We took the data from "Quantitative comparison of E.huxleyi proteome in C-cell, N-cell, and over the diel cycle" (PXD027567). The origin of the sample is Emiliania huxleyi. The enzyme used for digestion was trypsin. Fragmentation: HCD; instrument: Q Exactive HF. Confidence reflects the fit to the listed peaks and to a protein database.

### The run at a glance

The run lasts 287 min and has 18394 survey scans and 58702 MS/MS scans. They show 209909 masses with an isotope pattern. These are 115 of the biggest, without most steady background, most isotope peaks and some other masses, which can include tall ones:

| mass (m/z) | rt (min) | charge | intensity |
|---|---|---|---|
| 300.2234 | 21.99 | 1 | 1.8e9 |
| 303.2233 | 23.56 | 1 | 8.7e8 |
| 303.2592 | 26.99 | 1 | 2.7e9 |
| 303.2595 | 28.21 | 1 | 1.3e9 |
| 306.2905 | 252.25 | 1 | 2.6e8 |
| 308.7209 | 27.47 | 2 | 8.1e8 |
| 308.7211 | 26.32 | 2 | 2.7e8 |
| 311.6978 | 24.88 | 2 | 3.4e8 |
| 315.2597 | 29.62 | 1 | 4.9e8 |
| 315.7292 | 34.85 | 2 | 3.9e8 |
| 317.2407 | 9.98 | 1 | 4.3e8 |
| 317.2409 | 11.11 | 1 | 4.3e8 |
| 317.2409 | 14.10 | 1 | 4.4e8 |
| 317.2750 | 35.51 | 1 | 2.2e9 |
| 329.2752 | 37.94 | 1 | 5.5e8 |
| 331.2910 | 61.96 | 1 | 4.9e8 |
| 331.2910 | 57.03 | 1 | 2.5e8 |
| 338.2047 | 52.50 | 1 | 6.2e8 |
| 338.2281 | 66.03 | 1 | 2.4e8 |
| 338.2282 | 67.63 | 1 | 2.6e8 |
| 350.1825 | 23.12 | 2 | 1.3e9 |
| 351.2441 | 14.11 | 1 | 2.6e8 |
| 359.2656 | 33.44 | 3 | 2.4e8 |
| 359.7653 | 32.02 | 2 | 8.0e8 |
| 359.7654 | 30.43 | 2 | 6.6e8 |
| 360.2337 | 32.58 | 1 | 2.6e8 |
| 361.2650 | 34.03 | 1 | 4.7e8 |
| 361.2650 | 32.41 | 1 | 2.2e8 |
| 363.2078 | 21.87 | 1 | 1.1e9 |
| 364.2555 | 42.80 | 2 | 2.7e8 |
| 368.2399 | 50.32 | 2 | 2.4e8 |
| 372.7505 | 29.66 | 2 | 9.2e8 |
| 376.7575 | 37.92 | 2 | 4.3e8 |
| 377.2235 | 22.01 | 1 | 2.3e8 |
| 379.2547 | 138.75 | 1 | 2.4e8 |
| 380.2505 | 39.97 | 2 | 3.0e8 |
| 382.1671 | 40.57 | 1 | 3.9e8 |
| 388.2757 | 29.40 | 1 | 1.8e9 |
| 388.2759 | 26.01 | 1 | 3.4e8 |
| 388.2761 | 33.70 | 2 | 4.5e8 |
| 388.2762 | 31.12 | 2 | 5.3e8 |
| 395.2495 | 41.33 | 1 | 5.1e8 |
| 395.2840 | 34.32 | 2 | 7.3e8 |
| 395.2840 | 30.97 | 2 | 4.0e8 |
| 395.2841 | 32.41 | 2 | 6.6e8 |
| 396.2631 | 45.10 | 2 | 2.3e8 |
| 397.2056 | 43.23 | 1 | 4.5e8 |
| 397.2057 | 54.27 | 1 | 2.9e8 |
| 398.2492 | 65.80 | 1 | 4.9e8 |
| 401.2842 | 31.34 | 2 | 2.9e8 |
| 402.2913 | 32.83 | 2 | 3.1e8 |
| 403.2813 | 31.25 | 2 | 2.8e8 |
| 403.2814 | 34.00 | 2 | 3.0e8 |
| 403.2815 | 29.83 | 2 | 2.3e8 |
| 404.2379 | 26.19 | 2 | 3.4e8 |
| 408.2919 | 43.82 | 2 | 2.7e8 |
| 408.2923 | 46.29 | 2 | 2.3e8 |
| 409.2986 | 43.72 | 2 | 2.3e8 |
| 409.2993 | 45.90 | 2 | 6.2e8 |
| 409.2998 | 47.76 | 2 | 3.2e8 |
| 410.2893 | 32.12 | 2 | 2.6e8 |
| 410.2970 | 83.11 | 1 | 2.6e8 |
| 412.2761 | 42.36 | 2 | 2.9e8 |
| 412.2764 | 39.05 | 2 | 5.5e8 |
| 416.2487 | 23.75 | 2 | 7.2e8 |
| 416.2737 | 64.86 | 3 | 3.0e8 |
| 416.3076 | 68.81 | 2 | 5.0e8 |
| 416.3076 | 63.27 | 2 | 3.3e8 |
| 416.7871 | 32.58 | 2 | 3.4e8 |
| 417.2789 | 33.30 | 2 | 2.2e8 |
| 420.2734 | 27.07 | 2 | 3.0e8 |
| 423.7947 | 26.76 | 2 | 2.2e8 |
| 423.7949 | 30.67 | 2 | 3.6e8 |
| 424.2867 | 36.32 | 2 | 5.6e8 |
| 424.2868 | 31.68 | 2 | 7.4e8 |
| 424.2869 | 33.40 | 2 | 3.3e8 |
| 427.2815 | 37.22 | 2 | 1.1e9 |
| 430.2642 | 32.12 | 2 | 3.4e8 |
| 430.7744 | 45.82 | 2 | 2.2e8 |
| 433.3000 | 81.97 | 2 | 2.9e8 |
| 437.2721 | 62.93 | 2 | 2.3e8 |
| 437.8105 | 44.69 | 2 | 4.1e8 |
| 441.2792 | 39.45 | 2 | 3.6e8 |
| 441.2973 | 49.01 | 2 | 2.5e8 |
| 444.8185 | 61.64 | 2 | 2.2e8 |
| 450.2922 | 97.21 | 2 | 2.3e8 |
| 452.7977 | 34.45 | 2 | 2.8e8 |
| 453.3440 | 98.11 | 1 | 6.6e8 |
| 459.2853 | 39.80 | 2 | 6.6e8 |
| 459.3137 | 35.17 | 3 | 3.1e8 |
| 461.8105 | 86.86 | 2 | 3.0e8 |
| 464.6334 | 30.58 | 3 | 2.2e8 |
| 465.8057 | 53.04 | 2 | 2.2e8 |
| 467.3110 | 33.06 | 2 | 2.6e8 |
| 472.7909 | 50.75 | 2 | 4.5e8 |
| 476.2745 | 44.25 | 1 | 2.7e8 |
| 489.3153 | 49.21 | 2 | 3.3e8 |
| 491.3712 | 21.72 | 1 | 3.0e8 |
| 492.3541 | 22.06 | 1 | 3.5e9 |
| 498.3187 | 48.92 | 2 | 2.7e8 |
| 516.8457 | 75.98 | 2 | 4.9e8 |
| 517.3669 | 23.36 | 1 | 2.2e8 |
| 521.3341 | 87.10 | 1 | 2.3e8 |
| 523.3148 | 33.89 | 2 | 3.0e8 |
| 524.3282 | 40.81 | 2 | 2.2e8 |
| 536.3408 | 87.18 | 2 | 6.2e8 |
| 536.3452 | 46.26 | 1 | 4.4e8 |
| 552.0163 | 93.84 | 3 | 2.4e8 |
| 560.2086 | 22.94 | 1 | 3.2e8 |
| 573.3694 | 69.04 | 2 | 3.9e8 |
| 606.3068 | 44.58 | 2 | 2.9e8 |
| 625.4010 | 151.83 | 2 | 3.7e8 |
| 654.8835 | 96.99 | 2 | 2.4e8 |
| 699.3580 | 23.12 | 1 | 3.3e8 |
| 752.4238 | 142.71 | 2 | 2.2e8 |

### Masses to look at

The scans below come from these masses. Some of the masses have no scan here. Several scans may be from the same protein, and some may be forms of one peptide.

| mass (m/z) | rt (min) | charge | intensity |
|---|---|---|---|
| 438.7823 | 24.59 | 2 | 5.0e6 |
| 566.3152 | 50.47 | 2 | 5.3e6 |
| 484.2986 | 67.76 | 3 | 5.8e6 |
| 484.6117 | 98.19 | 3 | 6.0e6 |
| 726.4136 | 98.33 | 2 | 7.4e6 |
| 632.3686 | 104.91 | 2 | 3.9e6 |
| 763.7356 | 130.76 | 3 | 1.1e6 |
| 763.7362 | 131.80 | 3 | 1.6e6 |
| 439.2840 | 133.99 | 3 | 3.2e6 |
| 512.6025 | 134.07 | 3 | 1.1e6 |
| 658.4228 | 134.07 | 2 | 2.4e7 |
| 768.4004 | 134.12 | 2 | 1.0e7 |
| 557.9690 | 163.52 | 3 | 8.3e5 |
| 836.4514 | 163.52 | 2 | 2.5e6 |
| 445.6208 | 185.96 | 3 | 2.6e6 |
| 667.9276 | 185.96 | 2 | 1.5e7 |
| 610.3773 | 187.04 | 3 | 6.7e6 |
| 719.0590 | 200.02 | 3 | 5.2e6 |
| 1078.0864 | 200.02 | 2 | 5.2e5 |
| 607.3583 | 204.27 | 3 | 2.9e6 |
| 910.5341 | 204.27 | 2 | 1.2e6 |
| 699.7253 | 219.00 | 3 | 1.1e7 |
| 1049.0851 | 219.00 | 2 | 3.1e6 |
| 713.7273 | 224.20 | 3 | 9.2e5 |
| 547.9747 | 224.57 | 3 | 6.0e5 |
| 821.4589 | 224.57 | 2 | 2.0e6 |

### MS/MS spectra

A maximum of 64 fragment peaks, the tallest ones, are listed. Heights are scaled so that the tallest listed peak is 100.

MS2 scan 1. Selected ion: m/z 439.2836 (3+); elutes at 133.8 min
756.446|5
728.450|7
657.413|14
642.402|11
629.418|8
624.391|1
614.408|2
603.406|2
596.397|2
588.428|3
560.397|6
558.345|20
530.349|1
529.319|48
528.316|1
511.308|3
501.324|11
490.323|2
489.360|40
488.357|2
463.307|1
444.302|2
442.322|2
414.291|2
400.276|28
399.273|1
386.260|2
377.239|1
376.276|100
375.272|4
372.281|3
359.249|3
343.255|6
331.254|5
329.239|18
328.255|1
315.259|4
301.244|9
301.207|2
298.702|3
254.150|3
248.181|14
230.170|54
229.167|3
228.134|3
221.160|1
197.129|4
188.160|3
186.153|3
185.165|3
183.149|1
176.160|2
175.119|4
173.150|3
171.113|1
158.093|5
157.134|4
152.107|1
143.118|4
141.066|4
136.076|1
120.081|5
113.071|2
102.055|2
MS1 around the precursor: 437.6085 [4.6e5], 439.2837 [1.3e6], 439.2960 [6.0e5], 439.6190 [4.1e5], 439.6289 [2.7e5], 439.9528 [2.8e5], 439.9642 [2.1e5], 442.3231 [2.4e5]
Candidates, best first:
1. [TMT6plex]-VAELNALK[TMT6plex], probability 0.99
Fragment annotation:
* 376.276 = y1
* 230.170 = intact tag
* 529.319 = b3
* 489.360 = y2
* 400.276 = b2
* 329.239 = b1
* 657.413 = y4-NH3
* 642.402 = b4
* 501.324 = a3
* 301.244 = a1
* 728.450 = a5
* 560.397 = y3
* 756.446 = b5
* 359.249 = y1-NH3
* 228.134 = int LN
* 511.308 = b3-H2O
* 372.281 = a2
* 614.408 = a4
* 102.055 = imm(E)
* 624.391 = b4-H2O

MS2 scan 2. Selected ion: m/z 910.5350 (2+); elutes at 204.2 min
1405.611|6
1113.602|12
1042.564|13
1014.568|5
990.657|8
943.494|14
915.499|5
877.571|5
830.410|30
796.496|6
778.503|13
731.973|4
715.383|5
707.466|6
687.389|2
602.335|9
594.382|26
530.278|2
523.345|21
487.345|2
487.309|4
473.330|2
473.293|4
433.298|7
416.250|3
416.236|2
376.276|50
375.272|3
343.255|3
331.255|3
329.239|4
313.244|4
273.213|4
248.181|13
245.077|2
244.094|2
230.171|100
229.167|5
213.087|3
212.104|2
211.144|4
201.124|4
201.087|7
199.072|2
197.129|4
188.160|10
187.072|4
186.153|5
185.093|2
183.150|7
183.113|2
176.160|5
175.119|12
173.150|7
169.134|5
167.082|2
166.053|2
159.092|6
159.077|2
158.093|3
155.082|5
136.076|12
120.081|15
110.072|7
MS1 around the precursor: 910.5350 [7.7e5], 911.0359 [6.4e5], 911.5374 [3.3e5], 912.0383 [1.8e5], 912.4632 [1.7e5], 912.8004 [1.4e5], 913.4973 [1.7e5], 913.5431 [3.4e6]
Candidates, best first:
1. [Acetyl]-ADEK[TMT6plex]DLVAIAFK[TMT6plex], probability 0.99
Fragment annotation:
* 230.171 = intact tag
* 376.276 = y1
* 830.410 = b5
* 594.382 = y3
* 523.345 = y2
* 120.081 = imm(F)
* 943.494 = b6
* 1042.564 = b7
* 778.503 = y5
* 1113.602 = b8
* 602.335 = int DEK[TMT6plex]
* 990.657 = y7
* 201.087 = a2
* 707.466 = y4
* 796.496 = y10++
* 1014.568 = a7
* 915.499 = a6
* 715.383 = b4
* 877.571 = y6
* 487.309 = int EK[TMT6plex]
* 731.973 = y9++
* 473.293 = int K[TMT6plex]D
* 687.389 = a4
* 245.077 = int DE

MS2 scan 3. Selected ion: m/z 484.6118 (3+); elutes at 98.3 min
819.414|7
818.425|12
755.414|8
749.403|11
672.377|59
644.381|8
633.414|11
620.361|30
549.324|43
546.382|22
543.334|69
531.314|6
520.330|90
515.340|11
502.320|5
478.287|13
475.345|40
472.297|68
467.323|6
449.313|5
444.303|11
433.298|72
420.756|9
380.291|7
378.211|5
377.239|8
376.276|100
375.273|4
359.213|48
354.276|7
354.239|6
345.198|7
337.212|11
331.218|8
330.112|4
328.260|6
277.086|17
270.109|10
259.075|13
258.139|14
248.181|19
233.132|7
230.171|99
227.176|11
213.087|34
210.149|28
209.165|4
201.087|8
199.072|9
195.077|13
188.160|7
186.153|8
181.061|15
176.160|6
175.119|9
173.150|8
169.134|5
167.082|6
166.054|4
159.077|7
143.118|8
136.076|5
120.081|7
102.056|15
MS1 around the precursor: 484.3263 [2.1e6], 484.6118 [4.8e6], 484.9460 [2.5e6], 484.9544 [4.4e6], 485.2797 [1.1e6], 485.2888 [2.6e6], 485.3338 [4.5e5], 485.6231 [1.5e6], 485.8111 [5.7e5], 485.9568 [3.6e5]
Candidates, best first:
1. [TMT6plex]-ELAEM[Oxidation]ISGK[TMT6plex], probability 0.99
Fragment annotation:
* 376.276 = y1
* 230.171 = intact tag
* 520.330 = y3
* 433.298 = y2
* 543.334 = b3
* 472.297 = b2
* 672.377 = b4
* 359.213 = b1
* 277.086 = int EM[Oxidation]
* 102.056 = imm(E)
* 259.075 = int EM[Oxidation]-H2O
* 444.303 = a2
* 633.414 = y4
* 515.340 = a3
* 331.218 = a1
* 755.414 = b5-CH4SO
* 201.087 = int AE
* 644.381 = a4
* 819.414 = b5
* 502.320 = y3-H2O
Another precursor seems to contribute: [TMT6plex]-FTAAESAAVK[TMT6plex], charge 3, m/z 484.95; its peaks: y2 475.345, b2 478.287, y3 546.382, b3 549.324, b4 620.361, b5 749.403

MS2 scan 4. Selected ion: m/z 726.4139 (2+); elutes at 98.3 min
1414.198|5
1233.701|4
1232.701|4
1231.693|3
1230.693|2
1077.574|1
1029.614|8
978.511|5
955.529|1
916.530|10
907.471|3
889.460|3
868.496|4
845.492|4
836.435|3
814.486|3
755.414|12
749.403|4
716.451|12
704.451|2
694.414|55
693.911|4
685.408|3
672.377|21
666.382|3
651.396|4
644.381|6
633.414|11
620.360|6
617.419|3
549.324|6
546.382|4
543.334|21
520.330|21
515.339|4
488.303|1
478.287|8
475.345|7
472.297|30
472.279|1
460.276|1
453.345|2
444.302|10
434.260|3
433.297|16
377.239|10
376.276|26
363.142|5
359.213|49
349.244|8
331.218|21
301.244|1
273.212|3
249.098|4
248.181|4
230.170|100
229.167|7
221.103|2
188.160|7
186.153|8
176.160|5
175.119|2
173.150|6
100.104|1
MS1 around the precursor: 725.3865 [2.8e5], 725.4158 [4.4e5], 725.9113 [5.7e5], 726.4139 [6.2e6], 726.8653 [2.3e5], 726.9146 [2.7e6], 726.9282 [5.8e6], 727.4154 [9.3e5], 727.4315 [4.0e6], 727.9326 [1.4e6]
Same neutral mass as scan 3, at another charge and at about the same time. Shared peaks include that scan's b1, b2, b3, b4, y1, y2, y3 and y4.
Candidates, best first:
1. [TMT6plex]-ELAEM[Oxidation]ISGK[TMT6plex], probability 0.99
Fragment annotation:
* 230.170 = intact tag
* 694.414 = prec-CH4SO++
* 359.213 = b1
* 472.297 = b2
* 376.276 = y1
* 520.330 = y3
* 331.218 = a1
* 672.377 = b4
* 543.334 = b3
* 433.297 = y2
* 716.451 = y5-CH4SO
* 755.414 = b5-CH4SO
* 633.414 = y4
* 444.302 = a2
* 916.530 = y7-CH4SO
* 1029.614 = y8-CH4SO
* 644.381 = a4
* 515.339 = a3
* 845.492 = y6-CH4SO
* 868.496 = b6-CH4SO
* 955.529 = b7-CH4SO
Another precursor seems to contribute: [TMT6plex]-FTAAESAAVK[TMT6plex], charge 2, m/z 726.93; its peaks: y2 475.345, b2 478.287, y3 546.382, b3 549.324, y4 617.419, b4 620.360, y5 704.451, b5 749.403, b6 836.435, b7 907.471, b8 978.511, b9 1077.574

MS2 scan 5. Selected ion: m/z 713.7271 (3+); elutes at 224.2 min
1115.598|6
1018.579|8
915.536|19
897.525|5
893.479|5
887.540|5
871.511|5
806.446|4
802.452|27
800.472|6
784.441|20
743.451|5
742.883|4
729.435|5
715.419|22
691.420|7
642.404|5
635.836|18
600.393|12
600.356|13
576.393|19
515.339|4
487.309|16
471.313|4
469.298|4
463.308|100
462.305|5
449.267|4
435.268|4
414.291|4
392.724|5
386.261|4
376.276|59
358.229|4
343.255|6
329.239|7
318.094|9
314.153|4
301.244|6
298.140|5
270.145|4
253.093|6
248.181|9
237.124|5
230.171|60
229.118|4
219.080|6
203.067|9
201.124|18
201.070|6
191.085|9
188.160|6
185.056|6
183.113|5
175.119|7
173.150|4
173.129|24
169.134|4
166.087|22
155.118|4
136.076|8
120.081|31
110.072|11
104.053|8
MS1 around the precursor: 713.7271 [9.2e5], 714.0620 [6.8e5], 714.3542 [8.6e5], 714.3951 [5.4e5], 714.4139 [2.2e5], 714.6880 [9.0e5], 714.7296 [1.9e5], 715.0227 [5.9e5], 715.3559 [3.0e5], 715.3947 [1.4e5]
Candidates, best first:
1. [TMT6plex]-VGTLDSLMSLSDDISK[TMT6plex], probability 0.99
Fragment annotation:
* 463.308 = y2
* 230.171 = intact tag
* 376.276 = y1
* 802.452 = b6
* 173.129 = int SL-CO
* 715.419 = b5
* 784.441 = b6-H2O
* 915.536 = b7
* 576.393 = y3
* 201.124 = int SL
* 487.309 = b3
* 600.393 = b4
* 191.085 = int MS-CO
* 318.094 = int SDD
* 203.067 = int DS
* 104.053 = imm(M)
* 329.239 = b1
* 691.420 = y4
* 201.070 = int MS-H2O
* 185.056 = int DS-H2O
* 301.244 = a1
* 1115.598 = b9-H2O
* 219.080 = int MS
* 897.525 = b7-H2O
* 893.479 = y6
* 887.540 = a7
* 183.113 = int SL-H2O
* 229.118 = int LD
* 806.446 = y5
* 386.261 = b2
* 469.298 = b3-H2O

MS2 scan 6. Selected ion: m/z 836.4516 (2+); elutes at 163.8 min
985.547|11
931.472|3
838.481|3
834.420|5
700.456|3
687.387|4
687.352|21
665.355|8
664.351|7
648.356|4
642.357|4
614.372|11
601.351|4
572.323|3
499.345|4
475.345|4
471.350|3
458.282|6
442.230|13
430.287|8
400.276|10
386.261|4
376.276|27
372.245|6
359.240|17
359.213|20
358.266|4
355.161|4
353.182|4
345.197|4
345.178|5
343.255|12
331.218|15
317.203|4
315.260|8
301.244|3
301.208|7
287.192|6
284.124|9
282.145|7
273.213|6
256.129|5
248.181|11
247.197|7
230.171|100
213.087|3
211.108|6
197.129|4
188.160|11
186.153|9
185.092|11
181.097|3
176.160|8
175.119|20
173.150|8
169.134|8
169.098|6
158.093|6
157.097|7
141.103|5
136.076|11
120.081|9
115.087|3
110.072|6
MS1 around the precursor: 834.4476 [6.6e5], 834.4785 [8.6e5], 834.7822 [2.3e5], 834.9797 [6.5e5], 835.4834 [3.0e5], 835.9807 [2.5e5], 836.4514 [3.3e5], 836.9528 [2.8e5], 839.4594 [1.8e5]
Candidates, best first:
1. [TMT6plex]-EVNDFPVPADALR, probability 0.99
Fragment annotation:
* 230.171 = intact tag
* 687.352 = b4
* 175.119 = y1
* 359.213 = b1
* 359.240 = y3
* 331.218 = a1
* 985.547 = y9
* 284.124 = int PAD
* 120.081 = imm(F)
* 430.287 = a2
* 158.093 = y1-NH3
* 458.282 = b2
* 834.420 = b5
* 642.357 = y6
* 355.161 = int PADA
* 572.323 = b3
* 838.481 = y8
* 931.472 = b6

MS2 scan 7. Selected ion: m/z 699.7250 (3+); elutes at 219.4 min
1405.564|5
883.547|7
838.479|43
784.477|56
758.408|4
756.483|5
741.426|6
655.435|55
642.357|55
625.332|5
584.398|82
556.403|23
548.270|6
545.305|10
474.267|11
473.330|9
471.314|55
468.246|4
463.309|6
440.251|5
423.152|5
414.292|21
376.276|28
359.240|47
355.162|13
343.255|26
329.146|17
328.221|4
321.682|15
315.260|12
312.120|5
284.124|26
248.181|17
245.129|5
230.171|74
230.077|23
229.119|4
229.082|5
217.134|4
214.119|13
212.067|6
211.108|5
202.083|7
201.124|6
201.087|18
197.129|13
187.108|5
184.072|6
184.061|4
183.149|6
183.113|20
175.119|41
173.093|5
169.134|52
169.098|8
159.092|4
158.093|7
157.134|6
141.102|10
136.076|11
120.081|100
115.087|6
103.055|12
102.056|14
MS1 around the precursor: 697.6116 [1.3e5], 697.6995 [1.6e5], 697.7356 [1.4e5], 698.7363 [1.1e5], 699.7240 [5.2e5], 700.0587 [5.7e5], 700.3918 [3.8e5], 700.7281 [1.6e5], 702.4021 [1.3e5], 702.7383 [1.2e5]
Against scan 6, the neutral mass is about 425.26 Da heavier. Recurring here: scan 6's y1, y3, y6 and y8. Shifted by that mass: scan 6's b1 to 784.477 (b6 here), b2 to 883.547 (b7 here).
Candidates, best first:
1. [TMT6plex]-LAGLAEVNDFPVPADALR, probability 0.99
Fragment annotation:
* 120.081 = imm(F)
* 584.398 = b4
* 230.171 = intact tag
* 784.477 = b6
* 471.314 = b3
* 655.435 = b5
* 642.357 = y6
* 169.134 = int PV-CO
* 359.240 = y3
* 838.479 = y8
* 175.119 = y1
* 284.124 = int PAD
* 343.255 = b1
* 556.403 = a4
* 230.077 = int ND
* 414.292 = b2
* 201.087 = int AE
* 329.146 = int VND
* 321.682 = y6++
* 102.056 = imm(E)
* 355.162 = int PADA
* 197.129 = int PV
* 214.119 = int VN
* 315.260 = a1
* 474.267 = y4
* 545.305 = y5
* 141.102 = int PA-CO
* 169.098 = int PA
* 202.083 = int ND-CO
* 883.547 = b7
* 158.093 = y1-NH3
* 741.426 = y7
* 201.124 = int EV-CO
* 756.483 = a6
* 211.108 = int EV-H2O
* 625.332 = y6-NH3
* 245.129 = int FP
* 173.093 = int AE-CO
* 217.134 = int FP-CO
* 229.119 = int EV
* 468.246 = int PADAL

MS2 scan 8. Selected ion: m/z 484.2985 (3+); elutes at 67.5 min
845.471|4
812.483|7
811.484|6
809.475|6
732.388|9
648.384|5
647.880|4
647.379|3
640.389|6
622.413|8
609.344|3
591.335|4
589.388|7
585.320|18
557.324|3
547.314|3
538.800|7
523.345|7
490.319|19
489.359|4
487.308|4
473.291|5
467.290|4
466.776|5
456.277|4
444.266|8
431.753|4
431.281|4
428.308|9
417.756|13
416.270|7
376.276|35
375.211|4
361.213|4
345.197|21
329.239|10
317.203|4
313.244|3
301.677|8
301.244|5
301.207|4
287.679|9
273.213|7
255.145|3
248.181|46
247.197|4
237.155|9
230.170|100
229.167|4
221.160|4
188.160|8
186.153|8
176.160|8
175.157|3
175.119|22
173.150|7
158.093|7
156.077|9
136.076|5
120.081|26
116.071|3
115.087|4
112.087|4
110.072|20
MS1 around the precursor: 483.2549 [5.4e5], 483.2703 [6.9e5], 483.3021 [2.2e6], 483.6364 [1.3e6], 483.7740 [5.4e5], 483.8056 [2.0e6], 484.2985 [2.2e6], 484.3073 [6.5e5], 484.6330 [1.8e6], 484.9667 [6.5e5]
Candidates, best first:
1. [TMT6plex]-SREFLVNK[TMT6plex], probability 0.99
Fragment annotation:
* 230.170 = intact tag
* 376.276 = y1
* 120.081 = imm(F)
* 490.319 = y2
* 585.320 = b3-NH3
* 732.388 = b4-NH3
* 237.155 = b2++
* 301.677 = b3++
* 589.388 = y3
* 473.291 = y2-NH3
* 845.471 = b5-NH3
* 317.203 = b1
* 456.277 = b2-NH3
* 431.753 = b5++
* 112.087 = imm(R-NH3)
* 375.211 = b4++

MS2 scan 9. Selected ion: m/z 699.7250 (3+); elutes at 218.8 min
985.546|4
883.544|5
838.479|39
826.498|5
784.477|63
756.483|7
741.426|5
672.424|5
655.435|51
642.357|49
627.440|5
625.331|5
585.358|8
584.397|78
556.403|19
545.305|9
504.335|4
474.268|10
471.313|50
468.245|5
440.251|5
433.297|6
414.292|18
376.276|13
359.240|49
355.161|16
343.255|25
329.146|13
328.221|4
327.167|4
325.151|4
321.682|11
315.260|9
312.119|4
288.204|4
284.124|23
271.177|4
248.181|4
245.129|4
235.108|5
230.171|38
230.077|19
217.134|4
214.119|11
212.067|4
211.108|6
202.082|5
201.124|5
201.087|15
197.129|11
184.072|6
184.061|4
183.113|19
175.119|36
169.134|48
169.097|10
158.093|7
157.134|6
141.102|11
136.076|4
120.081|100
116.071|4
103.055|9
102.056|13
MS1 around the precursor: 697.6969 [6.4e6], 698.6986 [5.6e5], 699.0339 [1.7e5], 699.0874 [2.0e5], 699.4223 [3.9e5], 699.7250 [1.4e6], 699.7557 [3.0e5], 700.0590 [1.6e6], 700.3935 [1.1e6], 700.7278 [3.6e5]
The same precursor as scan 7. The peaks in common include scan 7's y1, y3, y4, y5, y6, y6++, y7 and y8.
Candidates, best first:
1. [TMT6plex]-LAGLAEVNDFPVPADALR, probability 0.99
Fragment annotation:
* 120.081 = imm(F)
* 584.397 = b4
* 784.477 = b6
* 655.435 = b5
* 471.313 = b3
* 642.357 = y6
* 359.240 = y3
* 169.134 = int PV-CO
* 838.479 = y8
* 230.171 = intact tag
* 175.119 = y1
* 343.255 = b1
* 284.124 = int PAD
* 230.077 = int ND
* 556.403 = a4
* 414.292 = b2
* 355.161 = int PADA
* 201.087 = int AE
* 102.056 = imm(E)
* 329.146 = int VND
* 321.682 = y6++
* 197.129 = int PV
* 214.119 = int VN
* 141.102 = int PA-CO
* 169.097 = int PA
* 474.268 = y4
* 315.260 = a1
* 545.305 = y5
* 158.093 = y1-NH3
* 756.483 = a6
* 625.331 = y6-NH3
* 468.245 = int PADAL
* 741.426 = y7
* 883.544 = b7
* 202.082 = int ND-CO
* 627.440 = a5
* 217.134 = int FP-CO
* 288.204 = y2
* 245.129 = int FP
* 985.546 = y9
* 271.177 = y2-NH3

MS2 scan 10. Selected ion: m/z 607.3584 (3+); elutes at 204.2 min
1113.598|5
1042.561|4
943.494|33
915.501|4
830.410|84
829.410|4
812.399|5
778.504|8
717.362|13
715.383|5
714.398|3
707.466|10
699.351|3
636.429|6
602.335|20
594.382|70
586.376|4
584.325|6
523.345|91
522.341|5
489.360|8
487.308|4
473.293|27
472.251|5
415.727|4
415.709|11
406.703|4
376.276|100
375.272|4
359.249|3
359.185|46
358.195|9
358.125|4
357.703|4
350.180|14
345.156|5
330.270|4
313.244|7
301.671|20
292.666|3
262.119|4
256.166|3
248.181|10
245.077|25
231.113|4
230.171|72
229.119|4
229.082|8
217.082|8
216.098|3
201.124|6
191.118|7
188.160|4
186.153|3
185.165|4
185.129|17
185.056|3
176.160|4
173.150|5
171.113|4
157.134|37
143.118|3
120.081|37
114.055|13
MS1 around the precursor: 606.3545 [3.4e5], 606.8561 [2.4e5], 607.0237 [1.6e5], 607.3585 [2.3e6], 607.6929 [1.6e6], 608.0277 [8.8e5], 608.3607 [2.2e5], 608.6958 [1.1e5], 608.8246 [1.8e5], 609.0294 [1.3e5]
The same neutral mass as scan 2, in a different charge state and at about the same time. Shared peaks include scan 2's b6, b7, b8, y1, y2, y3, y4 and y5.
Candidates, best first:
1. [Acetyl]-ADEK[TMT6plex]DLVAIAFK[TMT6plex], probability 0.99
Fragment annotation:
* 376.276 = y1
* 523.345 = y2
* 830.410 = b5
* 230.171 = intact tag
* 594.382 = y3
* 120.081 = imm(F)
* 157.134 = int AI-CO
* 943.494 = b6
* 473.293 = int K[TMT6plex]D
* 245.077 = int DE
* 602.335 = int DEK[TMT6plex]
* 185.129 = int AI
* 717.362 = int DEK[TMT6plex]D
* 114.055 = b1
* 415.709 = b5++
* 707.466 = y4
* 358.195 = b4++
* 778.504 = y5
* 229.082 = b2
* 217.082 = int DE-CO
* 201.124 = int DL-CO
* 584.325 = int DEK[TMT6plex]-H2O
* 812.399 = b5-H2O
* 1113.598 = b8
* 715.383 = b4
* 472.251 = b6++
* 1042.561 = b7
* 915.501 = a6
* 487.308 = int EK[TMT6plex]
* 171.113 = int VA
* 358.125 = b3
* 406.703 = b5-H2O++
* 229.119 = int DL
* 586.376 = int K[TMT6plex]DL
* 256.166 = int AIA
* 359.249 = y1-NH3
* 143.118 = int VA-CO

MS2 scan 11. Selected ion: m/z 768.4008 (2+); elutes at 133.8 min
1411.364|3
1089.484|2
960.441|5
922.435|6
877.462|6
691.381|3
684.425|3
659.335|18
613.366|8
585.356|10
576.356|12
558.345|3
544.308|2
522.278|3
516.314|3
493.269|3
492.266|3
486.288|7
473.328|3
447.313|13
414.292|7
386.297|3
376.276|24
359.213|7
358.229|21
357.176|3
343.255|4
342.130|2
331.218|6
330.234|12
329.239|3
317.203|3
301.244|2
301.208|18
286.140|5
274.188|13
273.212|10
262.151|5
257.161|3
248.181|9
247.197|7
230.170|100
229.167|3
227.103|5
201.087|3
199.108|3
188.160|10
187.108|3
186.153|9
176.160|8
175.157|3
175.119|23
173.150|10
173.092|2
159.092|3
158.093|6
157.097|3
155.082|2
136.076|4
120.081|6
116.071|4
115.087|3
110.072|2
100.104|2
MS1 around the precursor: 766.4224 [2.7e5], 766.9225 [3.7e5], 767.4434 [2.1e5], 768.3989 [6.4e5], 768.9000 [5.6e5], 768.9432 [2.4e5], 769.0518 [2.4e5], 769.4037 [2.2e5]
Candidates, best first:
1. [TMT6plex]-QWDWDEAK[TMT6plex], probability 0.99
Fragment annotation:
* 230.170 = intact tag
* 376.276 = y1
* 358.229 = b1
* 659.335 = b3
* 447.313 = y2
* 330.234 = a1
* 576.356 = y3
* 877.462 = y5
* 960.441 = b5
* 159.092 = imm(W)
* 558.345 = y3-H2O
* 691.381 = y4
* 516.314 = a2
* 544.308 = b2
* 1089.484 = b6

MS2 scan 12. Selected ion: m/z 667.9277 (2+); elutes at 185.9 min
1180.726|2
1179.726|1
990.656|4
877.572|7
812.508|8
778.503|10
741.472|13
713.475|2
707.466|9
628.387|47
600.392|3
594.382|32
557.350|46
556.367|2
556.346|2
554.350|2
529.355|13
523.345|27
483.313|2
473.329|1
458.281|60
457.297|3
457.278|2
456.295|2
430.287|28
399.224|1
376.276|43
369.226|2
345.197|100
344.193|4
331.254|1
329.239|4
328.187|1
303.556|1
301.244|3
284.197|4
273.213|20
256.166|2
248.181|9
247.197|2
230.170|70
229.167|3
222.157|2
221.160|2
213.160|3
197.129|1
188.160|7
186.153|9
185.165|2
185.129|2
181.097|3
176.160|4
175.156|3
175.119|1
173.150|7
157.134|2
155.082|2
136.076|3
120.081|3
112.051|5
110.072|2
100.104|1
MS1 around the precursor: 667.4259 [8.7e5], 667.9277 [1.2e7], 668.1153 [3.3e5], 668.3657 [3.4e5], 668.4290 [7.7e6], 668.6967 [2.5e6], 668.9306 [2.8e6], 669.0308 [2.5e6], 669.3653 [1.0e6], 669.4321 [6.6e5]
Against scan 10, this peptide measures about 485.21 Da lighter. Recurring here: scan 10's y1, y2, y3, y4 and y5. Moved by the same mass: that scan's b5 to 345.197 (b1 here), b6 to 458.281 (b2 here), b7 to 557.350 (b3 here), b8 to 628.387 (b4 here).
Candidates, best first:
1. [TMT6plex]-DLVAIAFK[TMT6plex], probability 0.99
Fragment annotation:
* 345.197 = b1
* 230.170 = intact tag
* 458.281 = b2
* 628.387 = b4
* 557.350 = b3
* 376.276 = y1
* 594.382 = y3
* 430.287 = a2
* 523.345 = y2
* 741.472 = b5
* 529.355 = a3
* 778.503 = y5
* 707.466 = y4
* 812.508 = b6
* 877.572 = y6
* 284.197 = int LVA
* 990.656 = y7
* 600.392 = a4
* 120.081 = imm(F)
* 213.160 = int LV
* 713.475 = a5
* 157.134 = int AI-CO
* 185.129 = int AI
* 256.166 = int AIA
* 185.165 = int LV-CO

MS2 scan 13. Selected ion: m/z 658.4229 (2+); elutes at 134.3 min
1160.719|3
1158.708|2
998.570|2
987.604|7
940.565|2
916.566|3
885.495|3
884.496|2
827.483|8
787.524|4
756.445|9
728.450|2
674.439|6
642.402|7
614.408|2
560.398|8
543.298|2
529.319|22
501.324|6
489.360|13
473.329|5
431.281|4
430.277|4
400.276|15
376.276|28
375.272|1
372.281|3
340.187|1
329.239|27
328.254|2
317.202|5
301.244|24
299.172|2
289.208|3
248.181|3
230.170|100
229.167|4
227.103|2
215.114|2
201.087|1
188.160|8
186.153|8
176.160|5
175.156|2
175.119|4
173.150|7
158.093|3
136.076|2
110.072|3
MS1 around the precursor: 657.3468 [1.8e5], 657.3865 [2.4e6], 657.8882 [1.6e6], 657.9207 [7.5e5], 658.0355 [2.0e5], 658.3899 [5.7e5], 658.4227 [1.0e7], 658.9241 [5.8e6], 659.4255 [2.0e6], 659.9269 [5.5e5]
Same neutral mass as scan 1, in a different charge state and at about the same time. Shared peaks include scan 1's b1, b2, b3, b4, b5, y1, y2 and y3.
Candidates, best first:
1. [TMT6plex]-VAELNALK[TMT6plex], probability 0.99
Fragment annotation:
* 230.170 = intact tag
* 376.276 = y1
* 329.239 = b1
* 301.244 = a1
* 529.319 = b3
* 400.276 = b2
* 489.360 = y2
* 756.445 = b5
* 560.398 = y3
* 827.483 = b6
* 642.402 = b4
* 987.604 = y7
* 674.439 = y4
* 501.324 = a3
* 787.524 = y5
* 372.281 = a2
* 916.566 = y6
* 940.565 = b7
* 728.450 = a5
* 299.172 = int LNA
* 614.408 = a4
* 201.087 = int AE

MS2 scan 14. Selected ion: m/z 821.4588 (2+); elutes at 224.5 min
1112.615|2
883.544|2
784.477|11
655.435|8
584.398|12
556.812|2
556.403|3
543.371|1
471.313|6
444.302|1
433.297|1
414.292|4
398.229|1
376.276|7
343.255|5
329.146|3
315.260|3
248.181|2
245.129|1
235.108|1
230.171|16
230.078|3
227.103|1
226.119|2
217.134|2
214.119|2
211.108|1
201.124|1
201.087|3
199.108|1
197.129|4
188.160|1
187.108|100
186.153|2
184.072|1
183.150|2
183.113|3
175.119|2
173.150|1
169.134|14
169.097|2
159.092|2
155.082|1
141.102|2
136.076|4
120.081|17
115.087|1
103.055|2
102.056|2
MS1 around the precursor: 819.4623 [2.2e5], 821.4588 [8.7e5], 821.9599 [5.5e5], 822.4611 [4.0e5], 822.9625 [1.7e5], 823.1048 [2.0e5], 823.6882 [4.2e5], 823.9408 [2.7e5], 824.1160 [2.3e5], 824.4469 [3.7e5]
Against scan 7, this peptide measures about 455.25 Da lighter. The peaks in common include scan 7's b1, b2, b3, b4, b5, b6 and b7. Shifted by that mass: that scan's y6 to 187.108 (y2 here).
Candidates, best first:
1. [TMT6plex]-LAGLAEVNDFPVPA, probability 0.99
Fragment annotation:
* 187.108 = y2
* 120.081 = imm(F)
* 230.171 = intact tag
* 169.134 = int PV-CO
* 584.398 = b4
* 784.477 = b6
* 655.435 = b5
* 471.313 = b3
* 343.255 = b1
* 197.129 = int PV
* 414.292 = b2
* 329.146 = int VND
* 201.087 = int AE
* 556.403 = a4
* 230.078 = int ND
* 315.260 = a1
* 102.056 = imm(E)
* 169.097 = y2-H2O
* 883.544 = b7
* 1112.615 = b9
* 217.134 = int FP-CO
* 214.119 = int VN
* 245.129 = int FP

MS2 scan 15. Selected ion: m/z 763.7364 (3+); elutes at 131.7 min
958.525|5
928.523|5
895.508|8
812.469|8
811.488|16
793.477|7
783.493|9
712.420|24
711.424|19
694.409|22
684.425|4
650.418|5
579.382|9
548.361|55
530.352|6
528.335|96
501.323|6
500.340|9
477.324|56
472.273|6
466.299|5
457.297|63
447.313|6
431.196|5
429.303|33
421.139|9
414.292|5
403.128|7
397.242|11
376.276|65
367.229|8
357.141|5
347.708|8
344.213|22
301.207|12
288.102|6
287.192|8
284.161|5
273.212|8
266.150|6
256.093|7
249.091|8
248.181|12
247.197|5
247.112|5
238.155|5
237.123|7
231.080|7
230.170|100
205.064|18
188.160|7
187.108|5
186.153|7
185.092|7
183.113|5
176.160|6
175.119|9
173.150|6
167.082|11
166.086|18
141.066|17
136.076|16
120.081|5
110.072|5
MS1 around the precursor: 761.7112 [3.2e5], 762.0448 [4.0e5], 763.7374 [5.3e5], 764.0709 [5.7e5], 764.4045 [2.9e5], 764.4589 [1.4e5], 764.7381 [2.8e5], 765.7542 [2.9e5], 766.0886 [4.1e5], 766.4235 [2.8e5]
Candidates, best first:
1. [TMT6plex]-GGIAPSVM[Oxidation]GTDVM[Oxidation]TYATK[TMT6plex], probability 0.99
Fragment annotation:
* 230.170 = intact tag
* 528.335 = b4
* 376.276 = y1
* 457.297 = b3
* 477.324 = y2
* 548.361 = y3
* 429.303 = a3
* 712.420 = b6
* 344.213 = b2
* 694.409 = b6-H2O
* 711.424 = y4
* 205.064 = int M[Oxidation]G
* 136.076 = imm(Y)
* 811.488 = b7
* 167.082 = int PS-H2O
* 783.493 = a7
* 500.340 = a4
* 421.139 = int M[Oxidation]GTD
* 287.192 = b1
* 812.469 = y5
* 249.091 = int M[Oxidation]T
* 895.508 = y6-CH4SO
* 231.080 = int M[Oxidation]T-H2O
* 185.092 = int PS
* 793.477 = b7-H2O
* 530.352 = y3-H2O
* 266.150 = int PSV-H2O
* 431.196 = int PSVM[Oxidation]
* 247.112 = int VM[Oxidation]
* 958.525 = b8
* 187.108 = int SV
* 284.161 = int PSV
* 684.425 = a6

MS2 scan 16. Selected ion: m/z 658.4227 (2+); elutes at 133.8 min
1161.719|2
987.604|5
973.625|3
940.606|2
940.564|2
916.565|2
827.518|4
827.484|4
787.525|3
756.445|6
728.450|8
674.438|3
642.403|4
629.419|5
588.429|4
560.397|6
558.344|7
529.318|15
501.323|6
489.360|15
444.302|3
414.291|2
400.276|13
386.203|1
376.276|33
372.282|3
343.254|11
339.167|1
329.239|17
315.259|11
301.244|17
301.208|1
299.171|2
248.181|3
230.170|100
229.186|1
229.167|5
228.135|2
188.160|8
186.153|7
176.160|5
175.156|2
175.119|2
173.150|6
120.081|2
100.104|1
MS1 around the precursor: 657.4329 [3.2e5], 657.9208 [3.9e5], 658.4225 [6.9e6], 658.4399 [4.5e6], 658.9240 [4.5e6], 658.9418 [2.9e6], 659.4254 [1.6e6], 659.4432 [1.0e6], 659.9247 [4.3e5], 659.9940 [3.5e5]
Same precursor as scan 13. Recurring here: scan 13's b7, y1, y2, y3, y4, y5, y6 and y7.
Candidates, best first:
1. [TMT6plex]-VAELNALK[TMT6plex], probability 0.99
Fragment annotation:
* 230.170 = intact tag
* 376.276 = y1
* 329.239 = b1
* 301.244 = a1
* 489.360 = y2
* 529.318 = b3
* 400.276 = b2
* 728.450 = a5
* 756.445 = b5
* 501.323 = a3
* 560.397 = y3
* 987.604 = y7
* 827.484 = b6
* 642.403 = b4
* 674.438 = y4
* 787.525 = y5
* 372.282 = a2
* 916.565 = y6
* 228.135 = int LN
* 940.564 = b7
* 299.171 = int LNA

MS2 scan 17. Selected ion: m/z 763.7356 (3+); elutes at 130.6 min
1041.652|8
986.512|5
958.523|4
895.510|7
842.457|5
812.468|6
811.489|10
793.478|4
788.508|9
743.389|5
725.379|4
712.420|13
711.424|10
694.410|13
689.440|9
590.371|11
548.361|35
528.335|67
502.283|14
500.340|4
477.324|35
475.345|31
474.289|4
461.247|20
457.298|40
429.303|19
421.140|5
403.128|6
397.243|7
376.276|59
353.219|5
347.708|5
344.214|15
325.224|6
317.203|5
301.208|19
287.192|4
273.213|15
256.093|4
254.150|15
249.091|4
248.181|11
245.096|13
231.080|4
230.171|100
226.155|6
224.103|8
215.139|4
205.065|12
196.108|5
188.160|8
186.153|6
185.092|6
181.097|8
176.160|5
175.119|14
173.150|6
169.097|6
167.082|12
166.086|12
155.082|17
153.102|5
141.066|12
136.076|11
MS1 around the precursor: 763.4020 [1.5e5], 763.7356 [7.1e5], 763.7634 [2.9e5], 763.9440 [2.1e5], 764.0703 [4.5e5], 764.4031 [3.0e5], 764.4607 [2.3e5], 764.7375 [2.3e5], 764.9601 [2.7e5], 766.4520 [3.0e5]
The same precursor as scan 15. The peaks in common include scan 15's b6, b7, b8, y1, y2, y3, y4 and y5.
Candidates, best first:
1. [TMT6plex]-GGIAPSVM[Oxidation]GTDVM[Oxidation]TYATK[TMT6plex], probability 0.99
Fragment annotation:
* 230.171 = intact tag
* 528.335 = b4
* 376.276 = y1
* 457.298 = b3
* 477.324 = y2
* 548.361 = y3
* 429.303 = a3
* 344.214 = b2
* 712.420 = b6
* 694.410 = b6-H2O
* 167.082 = int PS-H2O
* 205.065 = int M[Oxidation]G
* 136.076 = imm(Y)
* 711.424 = y4
* 811.489 = b7
* 895.510 = y6-CH4SO
* 812.468 = y5
* 169.097 = int AP
* 185.092 = int PS
* 421.140 = int M[Oxidation]GTD
* 793.478 = b7-H2O
* 249.091 = int M[Oxidation]T
* 231.080 = int M[Oxidation]T-H2O
* 500.340 = a4
* 287.192 = b1
* 958.523 = b8

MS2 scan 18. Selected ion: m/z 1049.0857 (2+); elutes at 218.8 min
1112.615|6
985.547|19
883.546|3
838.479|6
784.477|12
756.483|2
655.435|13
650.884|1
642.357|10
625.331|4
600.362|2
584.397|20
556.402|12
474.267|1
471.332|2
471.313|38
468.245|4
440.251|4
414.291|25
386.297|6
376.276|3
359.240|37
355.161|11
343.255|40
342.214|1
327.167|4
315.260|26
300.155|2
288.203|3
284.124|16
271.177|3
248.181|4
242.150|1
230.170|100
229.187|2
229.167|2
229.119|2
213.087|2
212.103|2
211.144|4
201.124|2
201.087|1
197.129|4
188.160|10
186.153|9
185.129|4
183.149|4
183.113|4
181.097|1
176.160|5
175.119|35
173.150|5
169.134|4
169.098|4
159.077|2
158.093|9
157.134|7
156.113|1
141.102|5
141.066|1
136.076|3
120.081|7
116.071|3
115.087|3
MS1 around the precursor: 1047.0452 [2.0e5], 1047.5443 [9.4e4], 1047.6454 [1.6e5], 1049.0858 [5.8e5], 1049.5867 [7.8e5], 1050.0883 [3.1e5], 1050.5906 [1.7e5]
Same neutral mass as scan 7, at another charge. The peaks in common include that scan's b5, b6, b7, y1, y3, y4, y6 and y8.
Candidates, best first:
1. [TMT6plex]-LAGLAEVNDFPVPADALR, probability 0.99
Fragment annotation:
* 230.170 = intact tag
* 343.255 = b1
* 471.313 = b3
* 359.240 = y3
* 175.119 = y1
* 315.260 = a1
* 414.291 = b2
* 584.397 = b4
* 985.547 = y9
* 284.124 = int PAD
* 655.435 = b5
* 784.477 = b6
* 556.402 = a4
* 355.161 = int PADA
* 642.357 = y6
* 158.093 = y1-NH3
* 120.081 = imm(F)
* 157.134 = int LA-CO
* 1112.615 = b9
* 386.297 = a2
* 838.479 = y8
* 141.102 = int PA-CO
* 169.098 = int PA
* 625.331 = y6-NH3
* 468.245 = int PADAL
* 197.129 = int PV
* 185.129 = int LA
* 169.134 = int PV-CO
* 271.177 = y2-NH3
* 883.546 = b7
* 288.203 = y2
* 300.155 = int AEV
* 201.124 = int EV-CO
* 756.483 = a6
* 229.119 = int EV
* 474.267 = y4
* 201.087 = int AE
* 342.214 = y3-NH3
* 242.150 = int AGL

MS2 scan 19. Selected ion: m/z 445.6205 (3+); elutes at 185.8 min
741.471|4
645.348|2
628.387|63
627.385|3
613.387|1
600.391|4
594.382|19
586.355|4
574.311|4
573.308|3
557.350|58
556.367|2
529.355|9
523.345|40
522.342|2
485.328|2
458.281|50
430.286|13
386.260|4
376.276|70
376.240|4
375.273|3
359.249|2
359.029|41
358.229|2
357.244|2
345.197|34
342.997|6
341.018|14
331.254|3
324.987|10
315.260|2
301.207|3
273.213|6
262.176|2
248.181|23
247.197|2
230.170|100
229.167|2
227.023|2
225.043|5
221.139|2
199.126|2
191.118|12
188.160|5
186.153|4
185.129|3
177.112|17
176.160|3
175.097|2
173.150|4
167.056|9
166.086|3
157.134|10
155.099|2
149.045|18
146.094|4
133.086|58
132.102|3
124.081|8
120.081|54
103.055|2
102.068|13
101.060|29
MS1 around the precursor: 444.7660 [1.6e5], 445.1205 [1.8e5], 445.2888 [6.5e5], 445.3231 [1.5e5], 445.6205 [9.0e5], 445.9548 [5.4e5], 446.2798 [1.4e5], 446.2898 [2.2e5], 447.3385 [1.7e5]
The same neutral mass as scan 12, at another charge and at about the same time. The peaks in common include scan 12's b1, b2, b3, b4, b5, y1, y2 and y3.
Candidates, best first:
1. [TMT6plex]-DLVAIAFK[TMT6plex], probability 0.99
Fragment annotation:
* 230.170 = intact tag
* 376.276 = y1
* 628.387 = b4
* 557.350 = b3
* 120.081 = imm(F)
* 458.281 = b2
* 523.345 = y2
* 345.197 = b1
* 594.382 = y3
* 430.286 = a2
* 157.134 = int AI-CO
* 529.355 = a3
* 600.391 = a4
* 741.471 = b5
* 185.129 = int AI
* 359.249 = y1-NH3
* 262.176 = y2++

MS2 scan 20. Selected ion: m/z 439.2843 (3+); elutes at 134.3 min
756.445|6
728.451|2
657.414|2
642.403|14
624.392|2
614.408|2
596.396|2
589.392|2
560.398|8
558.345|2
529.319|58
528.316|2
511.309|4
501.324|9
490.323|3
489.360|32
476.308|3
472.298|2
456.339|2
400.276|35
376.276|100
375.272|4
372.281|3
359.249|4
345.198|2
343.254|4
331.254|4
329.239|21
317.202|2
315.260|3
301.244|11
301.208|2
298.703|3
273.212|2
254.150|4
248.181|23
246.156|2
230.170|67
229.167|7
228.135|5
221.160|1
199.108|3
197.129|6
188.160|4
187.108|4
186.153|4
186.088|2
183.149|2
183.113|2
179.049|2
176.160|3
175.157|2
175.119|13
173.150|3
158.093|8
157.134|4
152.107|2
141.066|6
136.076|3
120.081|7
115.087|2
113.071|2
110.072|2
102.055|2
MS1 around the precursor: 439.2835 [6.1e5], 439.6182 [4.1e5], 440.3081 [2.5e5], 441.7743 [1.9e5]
The same neutral mass as scan 13, in a different charge state and at about the same time. Recurring here: that scan's b1, b2, b3, b4, b5, y1, y2 and y3.
Candidates, best first:
1. [TMT6plex]-VAELNALK[TMT6plex], probability 0.99
Fragment annotation:
* 376.276 = y1
* 230.170 = intact tag
* 529.319 = b3
* 400.276 = b2
* 489.360 = y2
* 329.239 = b1
* 642.403 = b4
* 301.244 = a1
* 501.324 = a3
* 158.093 = int NA-CO
* 560.398 = y3
* 756.445 = b5
* 228.135 = int LN
* 511.309 = b3-H2O
* 359.249 = y1-NH3
* 372.281 = a2
* 624.392 = b4-H2O
* 186.088 = int NA
* 102.055 = imm(E)
* 657.414 = y4-NH3
* 728.451 = a5
* 614.408 = a4

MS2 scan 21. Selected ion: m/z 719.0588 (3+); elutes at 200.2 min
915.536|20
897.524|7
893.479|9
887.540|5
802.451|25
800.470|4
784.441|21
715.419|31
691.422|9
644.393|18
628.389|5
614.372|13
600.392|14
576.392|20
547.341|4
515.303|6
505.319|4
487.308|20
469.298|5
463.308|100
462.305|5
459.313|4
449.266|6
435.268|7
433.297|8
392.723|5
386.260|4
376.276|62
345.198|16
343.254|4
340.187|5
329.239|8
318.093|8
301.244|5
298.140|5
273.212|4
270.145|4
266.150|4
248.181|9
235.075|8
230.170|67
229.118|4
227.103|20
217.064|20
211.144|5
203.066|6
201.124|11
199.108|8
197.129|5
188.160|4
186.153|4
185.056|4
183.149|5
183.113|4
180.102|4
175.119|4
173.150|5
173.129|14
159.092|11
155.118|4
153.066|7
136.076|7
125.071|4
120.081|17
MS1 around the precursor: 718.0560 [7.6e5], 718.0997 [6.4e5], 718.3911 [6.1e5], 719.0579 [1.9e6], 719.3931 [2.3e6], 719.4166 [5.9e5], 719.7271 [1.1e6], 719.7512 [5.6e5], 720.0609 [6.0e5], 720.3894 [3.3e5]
Against scan 5, this peptide measures about 16.00 Da heavier. Shared peaks include that scan's b5, b6, b7, y1, y2, y3, y4 and y6.
Candidates, best first:
1. [TMT6plex]-VGTLDSLM[Oxidation]SLSDDISK[TMT6plex], probability 0.99
Fragment annotation:
* 463.308 = y2
* 230.170 = intact tag
* 376.276 = y1
* 715.419 = b5
* 802.451 = b6
* 784.441 = b6-H2O
* 217.064 = int M[Oxidation]S-H2O
* 487.308 = b3
* 915.536 = b7
* 576.392 = y3
* 600.392 = b4
* 173.129 = int SL-CO
* 201.124 = int SL
* 893.479 = y6
* 691.422 = y4
* 318.093 = int SDD
* 329.239 = b1
* 235.075 = int M[Oxidation]S
* 897.524 = b7-H2O
* 203.066 = int DS
* 301.244 = a1
* 469.298 = b3-H2O
* 887.540 = a7
* 386.260 = b2
* 459.313 = a3
* 185.056 = int DS-H2O
* 229.118 = int LD
* 183.113 = int SL-H2O

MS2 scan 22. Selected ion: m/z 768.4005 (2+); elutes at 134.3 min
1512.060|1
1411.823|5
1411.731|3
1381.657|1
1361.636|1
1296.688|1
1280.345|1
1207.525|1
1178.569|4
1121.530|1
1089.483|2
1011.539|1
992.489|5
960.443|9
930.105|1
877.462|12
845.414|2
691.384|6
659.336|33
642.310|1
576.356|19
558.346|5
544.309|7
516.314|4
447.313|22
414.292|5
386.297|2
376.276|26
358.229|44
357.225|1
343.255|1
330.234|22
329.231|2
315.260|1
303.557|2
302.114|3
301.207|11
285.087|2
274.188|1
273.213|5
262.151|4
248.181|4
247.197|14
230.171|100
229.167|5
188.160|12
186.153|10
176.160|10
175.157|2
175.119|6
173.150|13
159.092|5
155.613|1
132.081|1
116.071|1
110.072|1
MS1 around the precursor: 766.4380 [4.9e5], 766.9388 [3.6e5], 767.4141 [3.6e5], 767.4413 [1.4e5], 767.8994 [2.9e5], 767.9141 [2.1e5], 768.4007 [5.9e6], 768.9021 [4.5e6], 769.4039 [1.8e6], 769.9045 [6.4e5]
Same precursor as scan 11. Shared peaks include scan 11's b3, b5, b6, y1, y2, y3, y4 and y5.
Candidates, best first:
1. [TMT6plex]-QWDWDEAK[TMT6plex], probability 0.99
Fragment annotation:
* 230.171 = intact tag
* 358.229 = b1
* 659.336 = b3
* 376.276 = y1
* 447.313 = y2
* 330.234 = a1
* 576.356 = y3
* 877.462 = y5
* 960.443 = b5
* 544.309 = b2
* 691.384 = y4
* 558.346 = y3-H2O
* 159.092 = imm(W)
* 992.489 = y6
* 516.314 = a2
* 1178.569 = y7
* 302.114 = int WD
* 1089.483 = b6
* 845.414 = b4
* 642.310 = b3-NH3

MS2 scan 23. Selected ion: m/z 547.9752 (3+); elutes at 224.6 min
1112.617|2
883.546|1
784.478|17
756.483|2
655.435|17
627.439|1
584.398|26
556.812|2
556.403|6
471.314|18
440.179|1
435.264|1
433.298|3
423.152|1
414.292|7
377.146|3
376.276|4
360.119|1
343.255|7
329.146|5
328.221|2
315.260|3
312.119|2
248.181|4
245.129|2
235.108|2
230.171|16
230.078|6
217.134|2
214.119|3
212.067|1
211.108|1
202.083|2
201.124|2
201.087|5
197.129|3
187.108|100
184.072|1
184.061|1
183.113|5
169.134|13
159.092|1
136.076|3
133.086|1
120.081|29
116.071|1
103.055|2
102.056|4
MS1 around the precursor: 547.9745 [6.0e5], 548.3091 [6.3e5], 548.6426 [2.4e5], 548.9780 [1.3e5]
The same neutral mass as scan 14, in a different charge state and at about the same time. Shared peaks include scan 14's b2, b3, b4, b5, b6, b7, b9 and y2.
Candidates, best first:
1. [TMT6plex]-LAGLAEVNDFPVPA, probability 0.99
Fragment annotation:
* 187.108 = y2
* 120.081 = imm(F)
* 584.398 = b4
* 471.314 = b3
* 655.435 = b5
* 784.478 = b6
* 230.171 = intact tag
* 169.134 = int PV-CO
* 343.255 = b1
* 414.292 = b2
* 556.403 = a4
* 230.078 = int ND
* 201.087 = int AE
* 329.146 = int VND
* 102.056 = imm(E)
* 315.260 = a1
* 197.129 = int PV
* 214.119 = int VN
* 377.146 = int NDF
* 245.129 = int FP
* 217.134 = int FP-CO
* 756.483 = a6
* 1112.617 = b9
* 202.083 = int ND-CO
* 627.439 = a5
* 883.546 = b7

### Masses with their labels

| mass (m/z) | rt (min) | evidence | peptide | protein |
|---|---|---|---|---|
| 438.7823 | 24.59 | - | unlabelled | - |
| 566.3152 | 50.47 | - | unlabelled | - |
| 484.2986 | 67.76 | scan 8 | [TMT6plex]-SREFLVNK[TMT6plex] | V-type proton ATPase subunit C (A0A6U8TSC9) |
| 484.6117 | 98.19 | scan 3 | [TMT6plex]-ELAEM[Oxidation]ISGK[TMT6plex] | V-type proton ATPase subunit C (A0A6U8TSC9) |
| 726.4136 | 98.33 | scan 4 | [TMT6plex]-ELAEM[Oxidation]ISGK[TMT6plex] | V-type proton ATPase subunit C (A0A6U8TSC9) |
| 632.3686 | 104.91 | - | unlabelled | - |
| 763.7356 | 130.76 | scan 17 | [TMT6plex]-GGIAPSVM[Oxidation]GTDVM[Oxidation]TYATK[TMT6plex] | V-type proton ATPase subunit C (A0A6U8TSC9) |
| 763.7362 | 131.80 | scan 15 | [TMT6plex]-GGIAPSVM[Oxidation]GTDVM[Oxidation]TYATK[TMT6plex] | V-type proton ATPase subunit C (A0A6U8TSC9) |
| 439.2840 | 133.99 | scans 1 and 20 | [TMT6plex]-VAELNALK[TMT6plex] | V-type proton ATPase subunit C (A0A6U8TSC9) |
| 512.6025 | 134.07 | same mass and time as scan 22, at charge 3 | [TMT6plex]-QWDWDEAK[TMT6plex] | V-type proton ATPase subunit C (A0A6U8TSC9) |
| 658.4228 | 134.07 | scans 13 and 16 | [TMT6plex]-VAELNALK[TMT6plex] | V-type proton ATPase subunit C (A0A6U8TSC9) |
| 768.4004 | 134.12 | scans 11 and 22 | [TMT6plex]-QWDWDEAK[TMT6plex] | V-type proton ATPase subunit C (A0A6U8TSC9) |
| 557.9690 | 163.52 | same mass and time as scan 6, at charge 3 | [TMT6plex]-EVNDFPVPADALR | V-type proton ATPase subunit C (A0A6U8TSC9) |
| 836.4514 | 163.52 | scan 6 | [TMT6plex]-EVNDFPVPADALR | V-type proton ATPase subunit C (A0A6U8TSC9) |
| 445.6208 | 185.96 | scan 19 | [TMT6plex]-DLVAIAFK[TMT6plex] | V-type proton ATPase subunit C (A0A6U8TSC9) |
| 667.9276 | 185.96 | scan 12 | [TMT6plex]-DLVAIAFK[TMT6plex] | V-type proton ATPase subunit C (A0A6U8TSC9) |
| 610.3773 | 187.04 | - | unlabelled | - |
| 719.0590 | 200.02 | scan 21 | [TMT6plex]-VGTLDSLM[Oxidation]SLSDDISK[TMT6plex] | V-type proton ATPase subunit C (A0A6U8TSC9) |
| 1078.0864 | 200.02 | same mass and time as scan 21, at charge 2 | [TMT6plex]-VGTLDSLM[Oxidation]SLSDDISK[TMT6plex] | V-type proton ATPase subunit C (A0A6U8TSC9) |
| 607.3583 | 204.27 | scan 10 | [Acetyl]-ADEK[TMT6plex]DLVAIAFK[TMT6plex] | a variant or close relative of V-type proton ATPase subunit C (A0A6U8TSC9) |
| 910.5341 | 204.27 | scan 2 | [Acetyl]-ADEK[TMT6plex]DLVAIAFK[TMT6plex] | a variant or close relative of V-type proton ATPase subunit C (A0A6U8TSC9) |
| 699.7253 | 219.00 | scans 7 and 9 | [TMT6plex]-LAGLAEVNDFPVPADALR | V-type proton ATPase subunit C (A0A6U8TSC9) |
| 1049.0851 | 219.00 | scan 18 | [TMT6plex]-LAGLAEVNDFPVPADALR | V-type proton ATPase subunit C (A0A6U8TSC9) |
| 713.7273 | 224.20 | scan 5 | [TMT6plex]-VGTLDSLMSLSDDISK[TMT6plex] | V-type proton ATPase subunit C (A0A6U8TSC9) |
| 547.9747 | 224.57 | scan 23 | [TMT6plex]-LAGLAEVNDFPVPA | V-type proton ATPase subunit C (A0A6U8TSC9) |
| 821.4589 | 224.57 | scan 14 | [TMT6plex]-LAGLAEVNDFPVPA | V-type proton ATPase subunit C (A0A6U8TSC9) |

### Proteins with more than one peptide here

- Scans 1, 2, 3, 4, 5, 6, 7, 8, 9, 10, 11, 12, 13, 14, 15, 16, 17, 18, 19, 20, 21, 22 and 23: 11 peptides of V-type proton ATPase subunit C (EHUX00137_LOCUS13884, A0A6U8TSC9) or of its close relatives.